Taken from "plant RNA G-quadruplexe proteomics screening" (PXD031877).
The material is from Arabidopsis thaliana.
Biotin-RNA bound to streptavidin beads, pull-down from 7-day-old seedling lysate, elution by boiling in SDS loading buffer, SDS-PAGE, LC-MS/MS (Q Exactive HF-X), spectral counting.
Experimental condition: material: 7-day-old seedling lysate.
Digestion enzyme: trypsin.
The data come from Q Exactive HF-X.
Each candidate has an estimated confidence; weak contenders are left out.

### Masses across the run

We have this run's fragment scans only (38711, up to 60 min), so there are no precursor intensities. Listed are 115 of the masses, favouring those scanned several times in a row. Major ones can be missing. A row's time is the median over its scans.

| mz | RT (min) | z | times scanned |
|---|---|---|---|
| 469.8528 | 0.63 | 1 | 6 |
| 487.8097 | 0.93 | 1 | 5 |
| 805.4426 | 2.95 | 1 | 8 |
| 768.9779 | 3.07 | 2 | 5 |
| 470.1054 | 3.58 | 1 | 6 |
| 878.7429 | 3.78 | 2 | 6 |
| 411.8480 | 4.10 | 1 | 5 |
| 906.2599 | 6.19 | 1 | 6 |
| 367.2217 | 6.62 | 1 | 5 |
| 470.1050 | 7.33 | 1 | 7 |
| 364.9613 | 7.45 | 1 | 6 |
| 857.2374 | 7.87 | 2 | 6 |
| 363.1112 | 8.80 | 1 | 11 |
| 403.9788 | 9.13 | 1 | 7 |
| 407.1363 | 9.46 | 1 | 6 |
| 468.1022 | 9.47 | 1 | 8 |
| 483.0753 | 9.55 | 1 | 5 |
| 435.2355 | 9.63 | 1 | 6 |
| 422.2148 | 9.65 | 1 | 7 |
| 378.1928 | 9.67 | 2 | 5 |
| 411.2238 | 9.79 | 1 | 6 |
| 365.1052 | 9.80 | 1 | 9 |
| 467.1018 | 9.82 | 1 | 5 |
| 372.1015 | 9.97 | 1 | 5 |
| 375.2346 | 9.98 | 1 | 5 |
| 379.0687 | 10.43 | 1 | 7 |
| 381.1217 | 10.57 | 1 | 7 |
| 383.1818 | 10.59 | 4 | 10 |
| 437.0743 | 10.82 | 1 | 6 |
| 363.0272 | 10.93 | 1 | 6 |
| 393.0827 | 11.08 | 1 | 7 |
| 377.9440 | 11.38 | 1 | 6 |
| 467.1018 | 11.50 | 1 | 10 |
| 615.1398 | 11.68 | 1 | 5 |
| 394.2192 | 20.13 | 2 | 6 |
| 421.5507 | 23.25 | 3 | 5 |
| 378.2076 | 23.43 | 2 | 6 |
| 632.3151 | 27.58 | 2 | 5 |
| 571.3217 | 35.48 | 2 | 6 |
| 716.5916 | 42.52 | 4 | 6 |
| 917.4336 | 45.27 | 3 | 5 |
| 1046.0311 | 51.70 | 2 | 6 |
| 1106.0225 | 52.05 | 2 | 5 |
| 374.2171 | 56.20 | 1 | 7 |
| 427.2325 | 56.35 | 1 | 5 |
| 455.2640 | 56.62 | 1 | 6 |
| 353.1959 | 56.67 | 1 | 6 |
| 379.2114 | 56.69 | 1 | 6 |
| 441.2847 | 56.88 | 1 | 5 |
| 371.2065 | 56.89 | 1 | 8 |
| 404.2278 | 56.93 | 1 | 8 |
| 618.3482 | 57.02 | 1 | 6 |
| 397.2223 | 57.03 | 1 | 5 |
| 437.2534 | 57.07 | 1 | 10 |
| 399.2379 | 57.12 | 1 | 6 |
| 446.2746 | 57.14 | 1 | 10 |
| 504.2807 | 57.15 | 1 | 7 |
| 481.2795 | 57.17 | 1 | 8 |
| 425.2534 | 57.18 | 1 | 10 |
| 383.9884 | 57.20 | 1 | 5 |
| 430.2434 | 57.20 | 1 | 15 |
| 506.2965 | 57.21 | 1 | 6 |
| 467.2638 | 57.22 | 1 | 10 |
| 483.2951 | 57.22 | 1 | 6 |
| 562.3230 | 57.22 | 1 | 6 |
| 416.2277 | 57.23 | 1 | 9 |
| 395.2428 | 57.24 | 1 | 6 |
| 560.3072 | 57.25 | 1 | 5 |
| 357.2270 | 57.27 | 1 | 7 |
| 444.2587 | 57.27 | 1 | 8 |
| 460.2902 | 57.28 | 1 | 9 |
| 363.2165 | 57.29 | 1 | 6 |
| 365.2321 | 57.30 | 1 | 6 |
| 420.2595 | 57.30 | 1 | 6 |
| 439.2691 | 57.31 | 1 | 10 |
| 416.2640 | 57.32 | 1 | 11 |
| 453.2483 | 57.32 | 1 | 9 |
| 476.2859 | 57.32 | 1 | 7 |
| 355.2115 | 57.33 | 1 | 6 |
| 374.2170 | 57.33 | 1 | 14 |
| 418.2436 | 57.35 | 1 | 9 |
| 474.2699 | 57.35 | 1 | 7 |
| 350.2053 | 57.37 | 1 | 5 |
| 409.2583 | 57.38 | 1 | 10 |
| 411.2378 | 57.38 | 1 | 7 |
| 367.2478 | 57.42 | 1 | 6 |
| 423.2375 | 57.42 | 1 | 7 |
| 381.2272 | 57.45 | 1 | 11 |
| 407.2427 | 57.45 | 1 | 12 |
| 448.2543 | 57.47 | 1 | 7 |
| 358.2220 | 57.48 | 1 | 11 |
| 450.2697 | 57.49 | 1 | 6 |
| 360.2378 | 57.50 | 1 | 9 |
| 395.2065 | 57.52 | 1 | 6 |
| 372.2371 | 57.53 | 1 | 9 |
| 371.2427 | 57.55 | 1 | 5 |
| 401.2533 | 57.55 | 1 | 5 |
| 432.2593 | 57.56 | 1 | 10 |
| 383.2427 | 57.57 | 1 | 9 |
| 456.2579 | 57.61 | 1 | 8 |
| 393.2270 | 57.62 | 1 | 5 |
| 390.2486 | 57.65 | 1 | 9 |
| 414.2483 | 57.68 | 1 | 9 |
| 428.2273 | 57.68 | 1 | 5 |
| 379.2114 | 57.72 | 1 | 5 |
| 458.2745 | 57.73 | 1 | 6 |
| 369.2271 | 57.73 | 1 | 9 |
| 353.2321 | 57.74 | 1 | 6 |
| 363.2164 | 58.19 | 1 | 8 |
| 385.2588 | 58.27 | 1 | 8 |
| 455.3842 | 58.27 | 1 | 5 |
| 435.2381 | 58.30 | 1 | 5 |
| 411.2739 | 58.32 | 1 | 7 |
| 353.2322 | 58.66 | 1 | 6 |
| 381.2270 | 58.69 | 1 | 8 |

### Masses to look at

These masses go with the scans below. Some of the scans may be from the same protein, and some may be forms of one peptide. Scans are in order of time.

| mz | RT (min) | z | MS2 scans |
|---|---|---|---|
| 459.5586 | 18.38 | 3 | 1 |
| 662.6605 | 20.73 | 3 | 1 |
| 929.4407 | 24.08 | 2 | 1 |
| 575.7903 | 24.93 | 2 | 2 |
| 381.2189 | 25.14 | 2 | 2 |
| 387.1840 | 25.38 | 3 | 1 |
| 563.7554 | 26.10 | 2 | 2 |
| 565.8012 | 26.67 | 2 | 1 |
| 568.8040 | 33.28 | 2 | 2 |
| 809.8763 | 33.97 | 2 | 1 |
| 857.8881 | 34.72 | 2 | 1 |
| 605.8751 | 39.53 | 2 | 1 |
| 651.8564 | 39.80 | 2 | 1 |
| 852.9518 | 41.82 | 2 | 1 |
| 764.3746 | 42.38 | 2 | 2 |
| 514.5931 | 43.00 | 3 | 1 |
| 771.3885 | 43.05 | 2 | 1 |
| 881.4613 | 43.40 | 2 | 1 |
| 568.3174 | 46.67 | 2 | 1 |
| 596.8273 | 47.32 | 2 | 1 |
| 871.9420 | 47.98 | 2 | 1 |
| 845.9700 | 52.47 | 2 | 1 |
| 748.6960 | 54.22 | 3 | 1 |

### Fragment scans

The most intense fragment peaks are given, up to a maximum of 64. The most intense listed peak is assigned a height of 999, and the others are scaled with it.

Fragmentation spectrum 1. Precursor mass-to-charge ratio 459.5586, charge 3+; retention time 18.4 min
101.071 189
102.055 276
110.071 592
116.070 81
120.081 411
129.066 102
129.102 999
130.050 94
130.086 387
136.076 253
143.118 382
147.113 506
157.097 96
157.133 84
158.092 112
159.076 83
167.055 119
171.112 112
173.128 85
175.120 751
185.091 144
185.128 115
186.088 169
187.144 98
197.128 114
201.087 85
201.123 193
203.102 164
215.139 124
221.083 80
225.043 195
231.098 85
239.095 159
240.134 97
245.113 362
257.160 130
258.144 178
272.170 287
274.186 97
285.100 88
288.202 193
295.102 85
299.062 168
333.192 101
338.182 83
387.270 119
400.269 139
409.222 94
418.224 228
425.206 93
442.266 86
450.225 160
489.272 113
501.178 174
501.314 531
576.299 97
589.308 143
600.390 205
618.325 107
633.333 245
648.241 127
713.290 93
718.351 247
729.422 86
Best candidate: HM[+15.9949]SEFEVTKPR (prob. 99%)
Protein: rRNA biogenesis protein RRP5 (RRP5, F4J8K6)
Peaks accounted for:
ion	m/z
imm(E)	102.06
imm(H)	110.07
imm(F)	120.08
y1-NH3	158.09
y1	175.12
y2	272.17
b2	285.10
y3	400.27
b4	501.18
y4	501.31
y5	600.39
b5	648.24
b6-CH4SO	713.29
y6	729.42

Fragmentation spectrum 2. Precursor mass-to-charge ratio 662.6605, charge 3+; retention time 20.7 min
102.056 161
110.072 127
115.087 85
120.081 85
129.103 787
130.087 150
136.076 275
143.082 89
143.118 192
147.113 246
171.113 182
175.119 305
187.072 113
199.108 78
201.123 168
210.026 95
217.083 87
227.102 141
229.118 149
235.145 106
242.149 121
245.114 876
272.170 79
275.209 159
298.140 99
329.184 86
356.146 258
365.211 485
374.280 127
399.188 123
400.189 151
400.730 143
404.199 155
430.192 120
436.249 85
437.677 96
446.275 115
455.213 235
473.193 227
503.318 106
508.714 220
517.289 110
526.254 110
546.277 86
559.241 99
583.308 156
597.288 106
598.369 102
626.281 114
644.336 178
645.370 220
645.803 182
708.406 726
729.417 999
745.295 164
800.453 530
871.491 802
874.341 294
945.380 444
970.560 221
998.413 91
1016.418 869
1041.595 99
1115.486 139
Best candidate: KDGEEGEEAAVAAPEEVKK (prob. 99%)
Protein: Small ribosomal subunit protein eS8z (RPS8A, Q93VG5)
Peaks accounted for:
ion	m/z
imm(E)	102.06
int(AA-CO)	115.09
y1-H2O	129.10
y1-NH3	130.09
int(AA)	143.08
int(AV-CO)	143.12
y1	147.11
int(AV)	171.11
int(GE)	187.07
int(EV-CO)	201.12
b2-NH3	227.10
int(EV)	229.12
int(AAV)	242.15
y2	275.21
int(APE)	298.14
int(PEE)	356.15
y6++	365.21
y3	374.28
y7++	400.73
b4	430.19
y8++	436.25
b8++	437.68
int(PEEV)	455.21
b9++	473.19
y4	503.32
b10++	508.71
b5	559.24
int(PEEVK)	583.31
y6	729.42
b7	745.30
y7	800.45
y8	871.49
b8	874.34
b9	945.38
y9	970.56
b10-H2O	998.41
b10	1016.42
y10	1041.60
b11	1115.49

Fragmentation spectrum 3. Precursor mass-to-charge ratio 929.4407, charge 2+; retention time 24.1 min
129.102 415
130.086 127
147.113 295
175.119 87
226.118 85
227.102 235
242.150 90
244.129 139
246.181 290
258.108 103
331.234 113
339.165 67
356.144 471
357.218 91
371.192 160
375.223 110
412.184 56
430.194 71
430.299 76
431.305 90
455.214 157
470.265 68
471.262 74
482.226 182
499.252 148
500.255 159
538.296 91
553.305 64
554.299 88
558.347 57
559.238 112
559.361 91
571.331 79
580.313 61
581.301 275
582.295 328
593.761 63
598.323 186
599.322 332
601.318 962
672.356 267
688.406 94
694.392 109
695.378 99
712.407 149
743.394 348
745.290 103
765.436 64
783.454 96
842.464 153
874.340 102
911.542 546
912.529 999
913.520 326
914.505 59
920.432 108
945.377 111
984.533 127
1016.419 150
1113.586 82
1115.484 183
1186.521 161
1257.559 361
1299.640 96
Compared with scan 2, this peptide measures about 128.09 Da lighter. Recurring here: scan 2's b4, b5, b8, b9, b10, b11 and y1. Moved by the same mass: that scan's y3 to 246.18 (y2 here), y4 to 375.22 (y3 here), y6 to 601.32 (y5 here), y7 to 672.36 (y6 here), y8 to 743.39 (y7 here).
Best candidate: KDGEEGEEAAVAAPEEVK (prob. 99%)
Protein: Small ribosomal subunit protein eS8z (RPS8A, Q93VG5)
Peaks accounted for:
ion	m/z
y1-H2O	129.10
y1-NH3	130.09
y1	147.11
b2-H2O	226.12
b2-NH3	227.10
int(AAV)	242.15
b2	244.13
y2	246.18
int(PEE)	356.14
int(EAAV)	371.19
y3	375.22
b4-H2O	412.18
b4	430.19
int(PEEV)	455.21
b5	559.24
b12++	593.76
y5	601.32
y6	672.36
y7	743.39
y8	842.46
b8	874.34
parent-H2O++	920.43
b9	945.38
y10	984.53
b10	1016.42
y11	1113.59
b11	1115.48
b12	1186.52
b13	1257.56
y13	1299.64

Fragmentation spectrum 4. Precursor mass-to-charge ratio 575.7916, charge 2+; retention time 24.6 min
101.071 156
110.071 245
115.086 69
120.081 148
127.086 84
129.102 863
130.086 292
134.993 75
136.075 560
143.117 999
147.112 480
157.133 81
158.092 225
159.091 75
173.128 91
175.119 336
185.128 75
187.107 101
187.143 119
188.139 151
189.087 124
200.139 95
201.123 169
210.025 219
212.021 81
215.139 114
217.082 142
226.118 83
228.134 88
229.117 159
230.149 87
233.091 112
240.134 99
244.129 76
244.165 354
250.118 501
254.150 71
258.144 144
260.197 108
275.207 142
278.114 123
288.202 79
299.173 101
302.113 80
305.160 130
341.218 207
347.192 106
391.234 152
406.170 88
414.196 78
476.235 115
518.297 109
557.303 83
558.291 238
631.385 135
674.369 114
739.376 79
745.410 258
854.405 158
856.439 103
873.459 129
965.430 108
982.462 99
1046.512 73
Best candidate: NYQAVVEAEK (prob. 99%)
Protein: Protein IQ-DOMAIN 28 (IQD28, Q8GZ87)
Peaks accounted for:
ion	m/z
imm(Q)	101.07
y1-H2O	129.10
y1-NH3	130.09
imm(Y)	136.08
y1	147.11
a2	250.12
y2-H2O	258.14
b2	278.11
int(QAV)	299.17
y3	347.19
b3	406.17
y4	476.24
y6	674.37
y7	745.41
y8-NH3	856.44
y8	873.46

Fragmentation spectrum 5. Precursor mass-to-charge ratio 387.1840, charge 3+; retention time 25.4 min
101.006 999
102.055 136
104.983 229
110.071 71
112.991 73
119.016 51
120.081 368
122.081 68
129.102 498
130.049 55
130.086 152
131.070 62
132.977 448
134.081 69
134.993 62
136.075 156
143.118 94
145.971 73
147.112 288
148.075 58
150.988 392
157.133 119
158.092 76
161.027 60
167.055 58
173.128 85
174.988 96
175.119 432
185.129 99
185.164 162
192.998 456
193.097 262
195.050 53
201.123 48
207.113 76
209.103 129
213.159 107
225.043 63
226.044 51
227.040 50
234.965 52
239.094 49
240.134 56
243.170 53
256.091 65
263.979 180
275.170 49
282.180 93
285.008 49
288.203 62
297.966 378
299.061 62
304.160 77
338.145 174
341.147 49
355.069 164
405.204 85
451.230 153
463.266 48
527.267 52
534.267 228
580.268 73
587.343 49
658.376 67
Best candidate: AHELEEFER (prob. 99%)
Protein: rRNA biogenesis protein RRP5 (RRP5, F4J8K6)
Peaks accounted for:
ion	m/z
imm(E)	102.06
imm(H)	110.07
imm(F)	120.08
y1-NH3	158.09
y1	175.12
b2	209.10
y2	304.16
b3	338.15
b4	451.23
b5	580.27

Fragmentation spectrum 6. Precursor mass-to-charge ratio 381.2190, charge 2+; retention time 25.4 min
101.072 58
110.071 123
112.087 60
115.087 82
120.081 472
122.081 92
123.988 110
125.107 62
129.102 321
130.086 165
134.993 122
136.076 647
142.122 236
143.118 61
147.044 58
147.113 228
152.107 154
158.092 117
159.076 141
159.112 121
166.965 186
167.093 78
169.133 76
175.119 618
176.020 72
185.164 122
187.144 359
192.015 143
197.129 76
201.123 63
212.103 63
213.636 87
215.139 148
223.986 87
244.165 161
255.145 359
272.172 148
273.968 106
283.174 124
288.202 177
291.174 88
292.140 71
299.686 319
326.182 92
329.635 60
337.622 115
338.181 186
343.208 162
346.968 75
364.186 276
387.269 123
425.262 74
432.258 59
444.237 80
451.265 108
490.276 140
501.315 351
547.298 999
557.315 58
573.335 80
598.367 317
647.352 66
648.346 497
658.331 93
Best candidate: LTGFAPR (prob. 99%)
Protein: rRNA biogenesis protein RRP5 (RRP5, F4J8K6)
Peaks accounted for:
ion	m/z
imm(R-NH3)	112.09
imm(F)	120.08
y1-NH3	158.09
y1	175.12
a2	187.14
b2-H2O	197.13
b2	215.14
a3	244.17
y2-NH3	255.15
y2	272.17
y3-NH3	326.18
y3	343.21
y4	490.28
y5	547.30
y6	648.35

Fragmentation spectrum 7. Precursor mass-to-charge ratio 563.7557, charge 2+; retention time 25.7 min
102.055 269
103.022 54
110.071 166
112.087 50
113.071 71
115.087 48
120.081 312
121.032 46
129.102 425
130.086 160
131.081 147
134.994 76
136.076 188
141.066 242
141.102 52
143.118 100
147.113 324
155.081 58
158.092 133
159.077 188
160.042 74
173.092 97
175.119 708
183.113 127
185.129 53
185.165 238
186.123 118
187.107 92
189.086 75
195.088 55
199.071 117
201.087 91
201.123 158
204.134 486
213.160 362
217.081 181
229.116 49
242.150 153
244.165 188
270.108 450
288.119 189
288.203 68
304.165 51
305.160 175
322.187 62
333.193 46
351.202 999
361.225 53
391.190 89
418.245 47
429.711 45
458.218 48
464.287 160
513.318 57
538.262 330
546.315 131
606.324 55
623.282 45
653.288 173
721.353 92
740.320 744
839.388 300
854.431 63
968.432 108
Best candidate: ASEVSDFTDR (prob. 99%)
Protein: rRNA biogenesis protein RRP5 (RRP5, F4J8K6)
Peaks accounted for:
ion	m/z
imm(E)	102.06
imm(R-NH3)	112.09
imm(F)	120.08
a2	131.08
b2-H2O	141.07
y1-NH3	158.09
b2	159.08
y1	175.12
b3-H2O	270.11
b3	288.12
y3	391.19
y4	538.26
y5	653.29
y6	740.32
y7	839.39
y8	968.43

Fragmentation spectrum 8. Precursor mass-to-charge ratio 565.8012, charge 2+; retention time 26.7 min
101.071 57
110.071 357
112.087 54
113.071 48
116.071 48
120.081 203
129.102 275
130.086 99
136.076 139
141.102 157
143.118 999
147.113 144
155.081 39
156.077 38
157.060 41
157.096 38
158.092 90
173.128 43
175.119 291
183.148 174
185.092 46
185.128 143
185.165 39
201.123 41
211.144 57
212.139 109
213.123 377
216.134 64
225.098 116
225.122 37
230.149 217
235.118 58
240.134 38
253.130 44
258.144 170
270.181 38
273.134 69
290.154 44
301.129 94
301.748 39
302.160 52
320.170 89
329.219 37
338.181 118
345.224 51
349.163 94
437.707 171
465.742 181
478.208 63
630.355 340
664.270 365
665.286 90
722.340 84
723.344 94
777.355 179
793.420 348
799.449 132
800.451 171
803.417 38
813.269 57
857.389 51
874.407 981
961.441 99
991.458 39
Best candidate: LSHYGVELGR (prob. 99%)
Protein: Small ribosomal subunit protein eS8z (RPS8A, Q93VG5)
Peaks accounted for:
ion	m/z
imm(H)	110.07
imm(R-NH3)	112.09
imm(Y)	136.08
y1-NH3	158.09
a2	173.13
y1	175.12
b2	201.12
b3-H2O	320.17
b3	338.18
y3	345.22
y8++	465.74
y6	630.36
y7	793.42

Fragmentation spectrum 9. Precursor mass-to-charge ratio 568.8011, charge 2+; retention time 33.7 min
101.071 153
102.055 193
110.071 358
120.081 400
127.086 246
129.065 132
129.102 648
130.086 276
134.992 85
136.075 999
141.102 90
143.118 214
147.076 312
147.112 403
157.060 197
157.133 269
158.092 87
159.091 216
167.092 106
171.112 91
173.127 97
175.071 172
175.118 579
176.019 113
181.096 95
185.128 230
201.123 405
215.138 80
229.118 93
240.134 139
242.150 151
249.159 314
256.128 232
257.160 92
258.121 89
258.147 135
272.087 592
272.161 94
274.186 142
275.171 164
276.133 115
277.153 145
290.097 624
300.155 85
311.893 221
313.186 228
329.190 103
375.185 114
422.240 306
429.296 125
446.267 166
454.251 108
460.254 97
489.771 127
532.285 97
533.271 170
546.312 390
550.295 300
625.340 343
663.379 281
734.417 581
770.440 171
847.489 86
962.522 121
Best candidate: SSDIAIQFQK (prob. 99%)
Protein: Protein IQ-DOMAIN 28 (IQD28, Q8GZ87)
Peaks accounted for:
ion	m/z
imm(Q)	101.07
imm(F)	120.08
y1-H2O	129.10
y1-NH3	130.09
a2	147.08
y1	147.11
b2-H2O	157.06
b2	175.07
y2-H2O	257.16
y2-NH3	258.15
b3-H2O	272.09
y2	275.17
b3	290.10
int(DIA)	300.16
int(AIQ)	313.19
y3	422.24
int(AIQF)	460.25
y4-H2O	532.29
y4-NH3	533.27
y4	550.30
y5	663.38
y6	734.42
y8	962.52

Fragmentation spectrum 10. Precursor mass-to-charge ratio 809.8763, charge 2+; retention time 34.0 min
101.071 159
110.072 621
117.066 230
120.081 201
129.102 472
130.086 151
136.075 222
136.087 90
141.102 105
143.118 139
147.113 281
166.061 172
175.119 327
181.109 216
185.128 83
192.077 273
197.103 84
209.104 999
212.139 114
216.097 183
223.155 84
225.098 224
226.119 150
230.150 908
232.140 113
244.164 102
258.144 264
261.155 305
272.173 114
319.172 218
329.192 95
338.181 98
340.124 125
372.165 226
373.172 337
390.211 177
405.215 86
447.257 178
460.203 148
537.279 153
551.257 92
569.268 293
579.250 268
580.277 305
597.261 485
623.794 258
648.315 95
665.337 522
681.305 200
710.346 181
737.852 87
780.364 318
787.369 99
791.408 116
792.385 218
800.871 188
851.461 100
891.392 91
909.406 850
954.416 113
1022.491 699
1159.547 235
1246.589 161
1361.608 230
Best candidate: [+57.0215]-SLDSHIEDQFASGR (prob. 90%)
Protein: Small ribosomal subunit protein eS8z (RPS8A, Q93VG5)
Peaks accounted for:
ion	m/z
imm(Q)	101.07
imm(H)	110.07
a1	117.07
imm(F)	120.08
y1	175.12
int(SH-CO)	197.10
int(ASG)	216.10
int(SH)	225.10
a2	230.15
y2	232.14
b2	258.14
y3	319.17
int(SHI)	338.18
int(DSH)	340.12
b3	373.17
y4	390.21
b4	460.20
y5	537.28
a5	569.27
b5-H2O	579.25
y10++	580.28
b5	597.26
y11++	623.79
y6-NH3	648.32
y6	665.34
y12++	681.31
b6	710.35
y13++	737.85
y7	780.36
parent-H2O++	800.87
y8-H2O	891.39
y8	909.41
b8	954.42
y9	1022.49
y10	1159.55
y11	1246.59
y12	1361.61

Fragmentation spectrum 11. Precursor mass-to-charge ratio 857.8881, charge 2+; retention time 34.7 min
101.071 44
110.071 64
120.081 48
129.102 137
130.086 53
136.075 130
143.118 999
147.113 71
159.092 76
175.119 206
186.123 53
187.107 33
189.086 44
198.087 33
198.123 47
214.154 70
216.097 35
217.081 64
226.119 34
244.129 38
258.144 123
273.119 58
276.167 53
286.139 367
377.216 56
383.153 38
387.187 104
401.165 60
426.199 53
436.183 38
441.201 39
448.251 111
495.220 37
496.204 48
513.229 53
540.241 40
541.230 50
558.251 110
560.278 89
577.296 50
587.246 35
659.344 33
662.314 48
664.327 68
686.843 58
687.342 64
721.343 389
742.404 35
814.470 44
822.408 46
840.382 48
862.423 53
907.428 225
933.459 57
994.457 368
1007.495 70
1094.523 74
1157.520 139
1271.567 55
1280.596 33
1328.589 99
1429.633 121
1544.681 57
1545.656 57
Best candidate: [+57.0215]-LDTGNYSWGSEATTR (prob. 55%); LD[+57.0215]TGNYSWGSEATTR (prob. 10%)
Protein: Small ribosomal subunit protein eS8z (RPS8A, Q93VG5), if the peptide is right
Peaks accounted for (top candidate):
ion	m/z
imm(Y)	136.08
a1	143.12
imm(W)	159.09
y1	175.12
int(DT-CO)	189.09
int(DT)	217.08
a2	258.14
int(TGN)	273.12
y2	276.17
b2	286.14
y3	377.22
b3	387.19
b4-H2O	426.20
int(TGNY)	436.18
y4	448.25
b5-H2O	540.24
b5-NH3	541.23
b5	558.25
y5	577.30
y6	664.33
y7	721.34
y8	907.43
y9	994.46
y10	1157.52
y11	1271.57
y12	1328.59
y13	1429.63

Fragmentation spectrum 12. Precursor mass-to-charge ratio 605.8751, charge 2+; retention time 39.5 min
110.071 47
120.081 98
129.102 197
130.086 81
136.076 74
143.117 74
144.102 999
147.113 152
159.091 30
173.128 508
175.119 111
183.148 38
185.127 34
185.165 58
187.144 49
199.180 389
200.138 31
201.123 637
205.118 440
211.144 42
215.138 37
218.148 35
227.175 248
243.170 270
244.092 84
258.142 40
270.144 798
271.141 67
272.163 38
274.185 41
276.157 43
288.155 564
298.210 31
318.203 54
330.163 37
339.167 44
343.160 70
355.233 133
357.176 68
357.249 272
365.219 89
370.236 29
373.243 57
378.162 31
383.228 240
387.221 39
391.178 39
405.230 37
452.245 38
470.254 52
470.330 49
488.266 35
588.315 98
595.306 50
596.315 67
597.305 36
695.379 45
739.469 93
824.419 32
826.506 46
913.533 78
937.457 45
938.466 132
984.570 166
Best candidate: LLASSPTALPLK (prob. 99%)
Protein: Protein IQ-DOMAIN 28 (IQD28, Q8GZ87)
Peaks accounted for:
ion	m/z
y1-H2O	129.10
y1-NH3	130.09
y1	147.11
a2	199.18
b2	227.18
y2-NH3	243.17
int(PTA)	270.14
b3	298.21
int(ASSP)	343.16
int(SPTA)	357.18
y3	357.25
y7++	370.24
int(PTAL)	383.23
y4	470.33
y7	739.47
y8	826.51
y9	913.53
y10	984.57

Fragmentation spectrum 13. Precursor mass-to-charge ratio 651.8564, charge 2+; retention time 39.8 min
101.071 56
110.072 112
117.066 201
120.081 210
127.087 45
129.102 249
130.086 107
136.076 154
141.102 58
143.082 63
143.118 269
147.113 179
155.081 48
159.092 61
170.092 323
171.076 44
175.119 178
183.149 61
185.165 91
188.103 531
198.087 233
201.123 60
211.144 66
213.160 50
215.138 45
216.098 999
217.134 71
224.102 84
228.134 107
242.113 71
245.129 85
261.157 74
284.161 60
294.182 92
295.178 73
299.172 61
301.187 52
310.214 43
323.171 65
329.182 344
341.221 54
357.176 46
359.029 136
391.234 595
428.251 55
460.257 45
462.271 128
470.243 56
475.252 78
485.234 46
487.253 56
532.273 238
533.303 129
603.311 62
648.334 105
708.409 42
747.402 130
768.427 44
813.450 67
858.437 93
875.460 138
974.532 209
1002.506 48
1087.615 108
Best candidate: [+57.0215]-SAIVQVDAAPFK (prob. 70%)
Protein: Small ribosomal subunit protein eS8z (RPS8A, Q93VG5) (or a close relative), if the peptide is right
Peaks accounted for:
ion	m/z
imm(Q)	101.07
a1	117.07
imm(F)	120.08
y1-H2O	129.10
y1-NH3	130.09
int(AA)	143.08
y1	147.11
int(IV-CO)	185.17
a2	188.10
b2-H2O	198.09
int(IV)	213.16
b2	216.10
int(PF-CO)	217.13
int(VQ)	228.13
int(PF)	245.13
y2	294.18
a3	301.19
b3	329.18
int(IVQ)	341.22
int(VDAA)	357.18
y3	391.23
b4	428.25
y4	462.27
y5	533.30
y6	648.33
y7	747.40
y8-NH3	858.44
y8	875.46
y9	974.53
y10	1087.62

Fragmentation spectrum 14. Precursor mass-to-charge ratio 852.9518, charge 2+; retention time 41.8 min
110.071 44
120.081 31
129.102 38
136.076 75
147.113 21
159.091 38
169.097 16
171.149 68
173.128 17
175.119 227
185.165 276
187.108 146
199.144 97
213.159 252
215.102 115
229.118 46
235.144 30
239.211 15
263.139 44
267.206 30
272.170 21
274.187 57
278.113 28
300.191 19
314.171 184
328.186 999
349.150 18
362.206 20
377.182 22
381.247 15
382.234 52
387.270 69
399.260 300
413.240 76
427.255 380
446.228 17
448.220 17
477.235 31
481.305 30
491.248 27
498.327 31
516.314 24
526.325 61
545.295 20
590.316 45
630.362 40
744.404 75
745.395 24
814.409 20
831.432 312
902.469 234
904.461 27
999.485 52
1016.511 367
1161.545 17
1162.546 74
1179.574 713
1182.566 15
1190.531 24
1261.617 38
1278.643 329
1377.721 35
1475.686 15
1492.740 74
Best candidate: VLDVVYNASNNELVR (prob. 99%)
Protein: Small ribosomal subunit protein eS8z (RPS8A, Q93VG5)
Peaks accounted for:
ion	m/z
imm(Y)	136.08
int(VV-CO)	171.15
y1	175.12
a2	185.17
int(DV-CO)	187.11
int(VV)	199.14
b2	213.16
int(DV)	215.10
int(LD)	229.12
int(VY-CO)	235.14
int(VY)	263.14
y2	274.19
int(YN)	278.11
a3	300.19
int(DVV)	314.17
b3	328.19
int(YNA)	349.15
int(VVY)	362.21
int(VYN)	377.18
y3	387.27
a4	399.26
b4	427.26
int(VYNA)	448.22
int(DVVY)	477.24
a5	498.33
y4	516.31
b5	526.33
y5	630.36
y6	744.40
y7-NH3	814.41
y7	831.43
y8	902.47
y9-NH3	999.49
y9	1016.51
y10-NH3	1162.55
y10	1179.57
y11-NH3	1261.62
y11	1278.64
y12	1377.72
y13	1492.74

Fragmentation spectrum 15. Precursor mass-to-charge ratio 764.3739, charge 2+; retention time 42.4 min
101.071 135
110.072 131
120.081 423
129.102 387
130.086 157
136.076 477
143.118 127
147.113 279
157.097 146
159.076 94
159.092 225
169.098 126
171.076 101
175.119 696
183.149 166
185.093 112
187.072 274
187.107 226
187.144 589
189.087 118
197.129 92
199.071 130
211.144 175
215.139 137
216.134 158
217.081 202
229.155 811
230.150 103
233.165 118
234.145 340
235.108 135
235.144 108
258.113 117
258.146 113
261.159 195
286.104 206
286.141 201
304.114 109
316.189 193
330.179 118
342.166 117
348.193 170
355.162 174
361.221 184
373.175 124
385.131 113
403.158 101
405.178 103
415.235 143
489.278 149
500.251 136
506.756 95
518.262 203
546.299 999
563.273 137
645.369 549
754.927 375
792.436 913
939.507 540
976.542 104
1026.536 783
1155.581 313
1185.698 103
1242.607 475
Best candidate: ADVSESFFVGQSVR (prob. 99%)
Protein: rRNA biogenesis protein RRP5 (RRP5, F4J8K6)
Peaks accounted for:
ion	m/z
imm(Q)	101.07
imm(F)	120.08
int(VG-CO)	129.10
int(VG)	157.10
a2	159.08
int(VS-H2O)	169.10
y1	175.12
b2	187.07
int(VS)	187.11
int(SE-CO)	189.09
int(SE-H2O)	199.07
int(SE)	217.08
int(SF)	235.11
a3	258.15
int(SES-H2O)	286.10
b3	286.14
int(SES)	304.11
b4-H2O	355.16
y3	361.22
b4	373.18
y4	489.28
y5	546.30
y6	645.37
y7	792.44
y8	939.51
y9	1026.54
y10	1155.58
y11	1242.61

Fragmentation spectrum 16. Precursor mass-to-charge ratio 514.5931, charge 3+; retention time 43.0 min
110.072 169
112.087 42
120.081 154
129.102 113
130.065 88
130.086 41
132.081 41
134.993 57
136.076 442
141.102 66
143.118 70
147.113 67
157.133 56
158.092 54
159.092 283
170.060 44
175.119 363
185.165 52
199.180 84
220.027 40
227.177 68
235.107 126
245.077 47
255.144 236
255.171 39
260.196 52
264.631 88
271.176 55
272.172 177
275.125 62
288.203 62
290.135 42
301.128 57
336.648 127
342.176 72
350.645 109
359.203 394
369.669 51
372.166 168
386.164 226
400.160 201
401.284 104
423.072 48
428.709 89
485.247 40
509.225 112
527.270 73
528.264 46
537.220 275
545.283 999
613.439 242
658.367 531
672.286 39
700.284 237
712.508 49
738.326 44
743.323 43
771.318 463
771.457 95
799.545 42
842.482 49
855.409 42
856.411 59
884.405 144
Best candidate: DFHHYAILWSPR (prob. 99%)
Protein: Probable xyloglucan endotransglucosylase/hydrolase protein 32 (XTH32, Q9SJL9)
Peaks accounted for:
ion	m/z
imm(H)	110.07
imm(R-NH3)	112.09
imm(F)	120.08
imm(Y)	136.08
y1-NH3	158.09
imm(W)	159.09
y1	175.12
int(IL-CO)	199.18
int(IL)	227.18
a2	235.11
y2-NH3	255.14
y4-NH3++	264.63
y2	272.17
int(HH)	275.13
int(HY)	301.13
y3-NH3	342.18
b5++	350.65
y3	359.20
a3	372.17
b6++	386.16
b3	400.16
int(HYAI)	485.25
a4	509.23
y4-H2O	527.27
b4	537.22
y4	545.28
y5	658.37
a5	672.29
b5	700.28
a6	743.32
b6	771.32
y6	771.46
y7	842.48
a7	856.41
b7	884.41

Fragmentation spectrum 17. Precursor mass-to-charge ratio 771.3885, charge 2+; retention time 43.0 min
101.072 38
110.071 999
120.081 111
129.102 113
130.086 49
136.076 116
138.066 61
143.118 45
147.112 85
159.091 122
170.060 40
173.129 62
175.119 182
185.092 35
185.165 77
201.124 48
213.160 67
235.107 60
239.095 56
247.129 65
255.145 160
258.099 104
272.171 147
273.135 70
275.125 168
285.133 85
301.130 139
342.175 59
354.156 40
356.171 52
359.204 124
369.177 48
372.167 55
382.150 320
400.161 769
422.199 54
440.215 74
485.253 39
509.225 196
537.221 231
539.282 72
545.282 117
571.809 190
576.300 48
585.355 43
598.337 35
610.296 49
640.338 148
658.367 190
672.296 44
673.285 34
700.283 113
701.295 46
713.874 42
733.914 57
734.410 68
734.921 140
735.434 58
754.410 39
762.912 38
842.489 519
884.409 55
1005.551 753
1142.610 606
Same neutral mass as scan 16, in a different charge state and at about the same time. Recurring here: that scan's b5, b7, y1, y2, y3, y4, y5 and y7.
Best candidate: DFHHYAILWSPR (prob. 99%)
Protein: Probable xyloglucan endotransglucosylase/hydrolase protein 32 (XTH32, Q9SJL9)
Peaks accounted for:
ion	m/z
imm(H)	110.07
imm(F)	120.08
imm(Y)	136.08
imm(W)	159.09
y1	175.12
int(SP)	185.09
a2	235.11
int(HH-CO)	247.13
y2-NH3	255.15
y2	272.17
int(HY-CO)	273.14
int(HH)	275.13
int(FH)	285.13
int(HY)	301.13
y3-NH3	342.18
y3	359.20
a3	372.17
b3-H2O	382.15
b3	400.16
int(HYAI)	485.25
a4	509.23
b4	537.22
y4	545.28
y9++	571.81
y10++	640.34
y5	658.37
b5	700.28
y11++	713.87
y7	842.49
b7	884.41
y8	1005.55
y9	1142.61

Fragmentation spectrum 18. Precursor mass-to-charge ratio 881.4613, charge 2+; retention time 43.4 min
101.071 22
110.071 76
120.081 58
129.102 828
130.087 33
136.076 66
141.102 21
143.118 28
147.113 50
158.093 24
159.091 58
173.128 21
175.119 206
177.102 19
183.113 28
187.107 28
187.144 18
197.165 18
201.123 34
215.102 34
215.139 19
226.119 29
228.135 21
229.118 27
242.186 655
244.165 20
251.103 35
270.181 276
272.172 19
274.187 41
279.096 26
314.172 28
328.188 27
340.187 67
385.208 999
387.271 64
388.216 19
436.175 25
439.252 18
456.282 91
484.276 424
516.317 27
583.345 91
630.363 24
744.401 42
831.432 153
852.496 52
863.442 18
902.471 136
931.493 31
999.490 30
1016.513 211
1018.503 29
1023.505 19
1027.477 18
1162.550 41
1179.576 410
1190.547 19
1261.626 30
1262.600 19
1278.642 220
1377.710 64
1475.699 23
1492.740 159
Compared with scan 14, this peptide measures about 57.02 Da heavier. Shared peaks include that scan's y6, y7, y8, y9, y10, y11, y12 and y13. Shifted by that mass: that scan's b2 to 270.18, b3 to 385.21, b4 to 484.28, b5 to 583.35.
Best candidate: [+57.0215]-VLDVVYNASNNELVR (prob. 70%)
Protein: Small ribosomal subunit protein eS8z (RPS8A, Q93VG5), if the peptide is right
Peaks accounted for:
ion	m/z
a1	129.10
imm(Y)	136.08
y1-NH3	158.09
y1	175.12
int(DV-CO)	187.11
int(LD-CO)	201.12
int(DV)	215.10
int(LD)	229.12
a2	242.19
b2	270.18
y2	274.19
int(DVV)	314.17
int(LDV)	328.19
b3	385.21
y3	387.27
a4	456.28
b4	484.28
y4	516.32
b5	583.35
y5	630.36
y6	744.40
y7	831.43
y8	902.47
b8	931.49
y9-NH3	999.49
y9	1016.51
y10-NH3	1162.55
y10	1179.58
y11-NH3	1261.63
y11	1278.64
y12	1377.71
y13	1492.74

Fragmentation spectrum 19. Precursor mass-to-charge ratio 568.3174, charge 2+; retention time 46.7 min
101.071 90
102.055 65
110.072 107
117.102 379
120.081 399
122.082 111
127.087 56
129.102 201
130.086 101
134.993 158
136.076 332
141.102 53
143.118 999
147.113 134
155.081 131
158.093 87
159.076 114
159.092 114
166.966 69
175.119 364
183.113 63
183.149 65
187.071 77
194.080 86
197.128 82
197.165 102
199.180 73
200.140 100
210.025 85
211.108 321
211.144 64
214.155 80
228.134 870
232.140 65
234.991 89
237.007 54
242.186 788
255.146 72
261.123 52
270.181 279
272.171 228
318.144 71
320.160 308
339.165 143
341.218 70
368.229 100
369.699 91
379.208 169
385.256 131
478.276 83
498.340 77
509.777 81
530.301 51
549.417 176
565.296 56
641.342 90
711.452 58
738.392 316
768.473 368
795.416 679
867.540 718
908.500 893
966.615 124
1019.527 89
Best candidate: VQLGPYVFGR (prob. 99%)
Protein: rRNA biogenesis protein RRP5 (RRP5, F4J8K6)
Peaks accounted for:
ion	m/z
imm(Q)	101.07
imm(F)	120.08
imm(Y)	136.08
y1-NH3	158.09
y1	175.12
a2	200.14
b2-NH3	211.11
b2	228.13
y2	232.14
int(GPY)	318.14
b3	341.22
y6++	369.70
y3	379.21
y4	478.28
y5	641.34
y6	738.39
y7	795.42
y8	908.50
y9-NH3	1019.53

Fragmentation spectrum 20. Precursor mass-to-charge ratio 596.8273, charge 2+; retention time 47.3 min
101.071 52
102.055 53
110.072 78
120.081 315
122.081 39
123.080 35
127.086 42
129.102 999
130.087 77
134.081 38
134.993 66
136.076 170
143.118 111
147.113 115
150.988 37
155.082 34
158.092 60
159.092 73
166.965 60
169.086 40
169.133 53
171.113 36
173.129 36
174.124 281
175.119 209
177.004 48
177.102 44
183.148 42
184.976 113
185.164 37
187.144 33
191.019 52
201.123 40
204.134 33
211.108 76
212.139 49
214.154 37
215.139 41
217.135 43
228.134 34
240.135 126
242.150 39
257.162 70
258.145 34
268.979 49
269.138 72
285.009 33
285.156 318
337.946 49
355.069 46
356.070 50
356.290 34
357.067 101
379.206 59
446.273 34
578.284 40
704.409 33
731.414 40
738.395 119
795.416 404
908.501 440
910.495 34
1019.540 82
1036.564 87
Relative to scan 19, the neutral mass is about 57.02 Da heavier. Recurring here: scan 19's y1, y3, y6, y7 and y8. Shifted by that mass: that scan's b2 to 285.16.
Best candidate: [+57.0215]-VQLGPYVFGR (prob. 90%)
Protein: rRNA biogenesis protein RRP5 (RRP5, F4J8K6)
Peaks accounted for:
ion	m/z
imm(Q)	101.07
imm(F)	120.08
int(GP-CO)	127.09
a1	129.10
imm(Y)	136.08
int(LG-CO)	143.12
int(GP)	155.08
y1-NH3	158.09
int(LG)	171.11
y1	175.12
int(QL-CO)	214.15
int(QL)	242.15
a2	257.16
b2	285.16
y3	379.21
y6	738.40
y7	795.42
y8	908.50
y9-NH3	1019.54
y9	1036.56

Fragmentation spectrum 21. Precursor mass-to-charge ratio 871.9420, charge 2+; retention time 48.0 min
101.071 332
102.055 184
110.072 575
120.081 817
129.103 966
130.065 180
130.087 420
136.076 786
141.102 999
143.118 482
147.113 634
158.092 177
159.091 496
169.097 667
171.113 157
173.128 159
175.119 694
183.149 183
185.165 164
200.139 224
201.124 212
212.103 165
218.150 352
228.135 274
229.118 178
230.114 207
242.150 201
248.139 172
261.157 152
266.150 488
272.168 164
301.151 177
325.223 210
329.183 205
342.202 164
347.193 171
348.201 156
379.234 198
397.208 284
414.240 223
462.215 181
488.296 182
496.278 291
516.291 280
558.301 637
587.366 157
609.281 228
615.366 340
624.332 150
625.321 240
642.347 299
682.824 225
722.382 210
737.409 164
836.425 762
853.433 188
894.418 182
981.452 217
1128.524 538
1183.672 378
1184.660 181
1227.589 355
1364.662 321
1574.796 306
Best candidate: APPLHVFSGDIFDEAK (prob. 99%)
Protein: rRNA biogenesis protein RRP5 (RRP5, F4J8K6)
Peaks accounted for:
ion	m/z
imm(E)	102.06
imm(H)	110.07
imm(F)	120.08
y1-H2O	129.10
y1-NH3	130.09
a2	141.10
y1	147.11
b2	169.10
y2-H2O	200.14
y2-NH3	201.12
y2	218.15
int(DI)	229.12
b3-H2O	248.14
b3	266.15
y3-H2O	329.18
y3	347.19
int(PLH)	348.20
b4	379.23
y4	462.22
a5	488.30
b5	516.29
a6	587.37
y5	609.28
b6	615.37
y12++	682.82
y6	722.38
y15++	836.43
y8	894.42
y9	981.45
y10	1128.52
y11	1227.59
y12	1364.66
y14	1574.80

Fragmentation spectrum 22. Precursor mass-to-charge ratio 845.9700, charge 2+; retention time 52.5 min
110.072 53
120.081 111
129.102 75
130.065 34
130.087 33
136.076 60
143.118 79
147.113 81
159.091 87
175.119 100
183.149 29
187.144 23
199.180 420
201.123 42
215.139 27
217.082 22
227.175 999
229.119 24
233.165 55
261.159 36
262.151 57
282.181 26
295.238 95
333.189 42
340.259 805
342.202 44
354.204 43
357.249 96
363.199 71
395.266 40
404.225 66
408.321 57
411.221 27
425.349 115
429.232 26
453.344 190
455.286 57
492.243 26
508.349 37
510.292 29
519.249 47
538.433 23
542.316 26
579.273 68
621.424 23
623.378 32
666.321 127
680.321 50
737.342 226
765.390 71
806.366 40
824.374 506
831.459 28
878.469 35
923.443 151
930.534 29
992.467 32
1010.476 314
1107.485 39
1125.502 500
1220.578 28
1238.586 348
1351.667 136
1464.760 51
Best candidate: LLLLLDSVSGTSETSR (prob. 90%)
Protein: rRNA biogenesis protein RRP5 (RRP5, F4J8K6)
Peaks accounted for:
ion	m/z
y1	175.12
a2	199.18
int(LD-CO)	201.12
int(SE)	217.08
b2	227.18
int(LD)	229.12
y2	262.15
b3	340.26
int(LLD)	342.20
y3	363.20
a4	425.35
int(LLDS)	429.23
b4	453.34
int(LLLD)	455.29
y4	492.24
y5	579.27
y6	680.32
y7	737.34
y8-H2O	806.37
y8	824.37
y9	923.44
y10-H2O	992.47
y10	1010.48
y11-H2O	1107.49
y11	1125.50
y12-H2O	1220.58
y12	1238.59
y13	1351.67
y14	1464.76

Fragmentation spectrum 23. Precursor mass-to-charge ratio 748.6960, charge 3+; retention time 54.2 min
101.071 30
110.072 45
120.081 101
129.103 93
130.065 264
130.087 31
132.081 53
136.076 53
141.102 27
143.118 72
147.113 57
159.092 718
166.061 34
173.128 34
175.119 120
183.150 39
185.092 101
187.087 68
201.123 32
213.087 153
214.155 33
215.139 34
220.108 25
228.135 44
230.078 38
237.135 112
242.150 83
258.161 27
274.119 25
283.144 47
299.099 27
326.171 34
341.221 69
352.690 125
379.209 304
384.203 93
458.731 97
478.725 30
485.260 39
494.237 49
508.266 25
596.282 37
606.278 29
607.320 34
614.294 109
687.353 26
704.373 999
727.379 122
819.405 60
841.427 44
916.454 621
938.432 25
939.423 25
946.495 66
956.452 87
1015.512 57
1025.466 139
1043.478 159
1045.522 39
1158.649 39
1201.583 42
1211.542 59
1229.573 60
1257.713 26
Best candidate: VHFTEINDSWVPDPLDGFR (prob. 99%)
Protein: rRNA biogenesis protein RRP5 (RRP5, F4J8K6)
Peaks accounted for:
ion	m/z
imm(H)	110.07
imm(F)	120.08
imm(W)	159.09
y1	175.12
int(PD-CO)	185.09
int(PD)	213.09
int(IN)	228.14
int(ND)	230.08
b2	237.14
int(SW)	274.12
int(DPL)	326.17
y6++	352.69
y3	379.21
b3	384.20
y8++	458.73
b8++	478.73
y4	494.24
y9++	508.27
b5-H2O	596.28
b10-H2O++	606.28
y5	607.32
b5	614.29
y6-NH3	687.35
y6	704.37
b6	727.38
y7	819.41
b7	841.43
y8	916.45
b8-H2O	938.43
b8-NH3	939.42
b8	956.45
y9	1015.51
b9-H2O	1025.47
b9	1043.48
b10-H2O	1211.54
b10	1229.57

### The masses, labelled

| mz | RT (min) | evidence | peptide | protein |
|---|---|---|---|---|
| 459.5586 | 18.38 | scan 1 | HM[+15.9949]SEFEVTKPR | RRP5 |
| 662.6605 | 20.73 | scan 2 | KDGEEGEEAAVAAPEEVKK | RPS8A |
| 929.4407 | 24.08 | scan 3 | KDGEEGEEAAVAAPEEVK | RPS8A |
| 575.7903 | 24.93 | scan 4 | NYQAVVEAEK | IQD28 |
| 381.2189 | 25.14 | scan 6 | LTGFAPR | RRP5 |
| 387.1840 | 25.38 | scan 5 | AHELEEFER | RRP5 |
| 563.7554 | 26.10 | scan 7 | ASEVSDFTDR | RRP5 |
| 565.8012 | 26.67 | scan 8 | LSHYGVELGR | RPS8A |
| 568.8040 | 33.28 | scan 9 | SSDIAIQFQK | IQD28 |
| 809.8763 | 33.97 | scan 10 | [+57.0215]-SLDSHIEDQFASGR | RPS8A |
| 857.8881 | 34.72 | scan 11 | [+57.0215]-LDTGNYSWGSEATTR (uncertain) | RPS8A, if the peptide is right |
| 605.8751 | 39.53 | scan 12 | LLASSPTALPLK | IQD28 |
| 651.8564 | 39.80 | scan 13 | [+57.0215]-SAIVQVDAAPFK (uncertain) | RPS8A (or a close relative), if the peptide is right |
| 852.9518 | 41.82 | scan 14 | VLDVVYNASNNELVR | RPS8A |
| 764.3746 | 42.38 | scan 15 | ADVSESFFVGQSVR | RRP5 |
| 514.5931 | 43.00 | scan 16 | DFHHYAILWSPR | XTH32 |
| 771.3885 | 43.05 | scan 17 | DFHHYAILWSPR | XTH32 |
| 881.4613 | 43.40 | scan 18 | [+57.0215]-VLDVVYNASNNELVR (uncertain) | RPS8A, if the peptide is right |
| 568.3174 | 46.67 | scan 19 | VQLGPYVFGR | RRP5 |
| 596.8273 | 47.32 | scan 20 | [+57.0215]-VQLGPYVFGR | RRP5 |
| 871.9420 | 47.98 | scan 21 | APPLHVFSGDIFDEAK | RRP5 |
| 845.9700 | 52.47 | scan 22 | LLLLLDSVSGTSETSR | RRP5 |
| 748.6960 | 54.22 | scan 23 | VHFTEINDSWVPDPLDGFR | RRP5 |

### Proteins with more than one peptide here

- Scans 1, 5, 6, 7, 15, 19, 20, 21, 22 and 23: 9 peptides of rRNA biogenesis protein RRP5 (RRP5, F4J8K6). These scans cover residues 157-166, 392-407, 521-531, 776-782, 791-804, 1026-1041, 1189-1197 and 1279-1307 of its 1920 residues.
- Scans 2, 3, 8, 10 and 14: 5 peptides of Small ribosomal subunit protein eS8z (RPS8A, Q93VG5). These scans cover residues 79-93, 115-124, 134-152 and 168-181 of its 222 residues. Scans 11, 13 and 18 may belong here too.
- Scans 4, 9 and 12: 3 peptides of Protein IQ-DOMAIN 28 (IQD28, Q8GZ87). These scans cover residues 159-168, 199-210 and 254-263 of its 664 residues.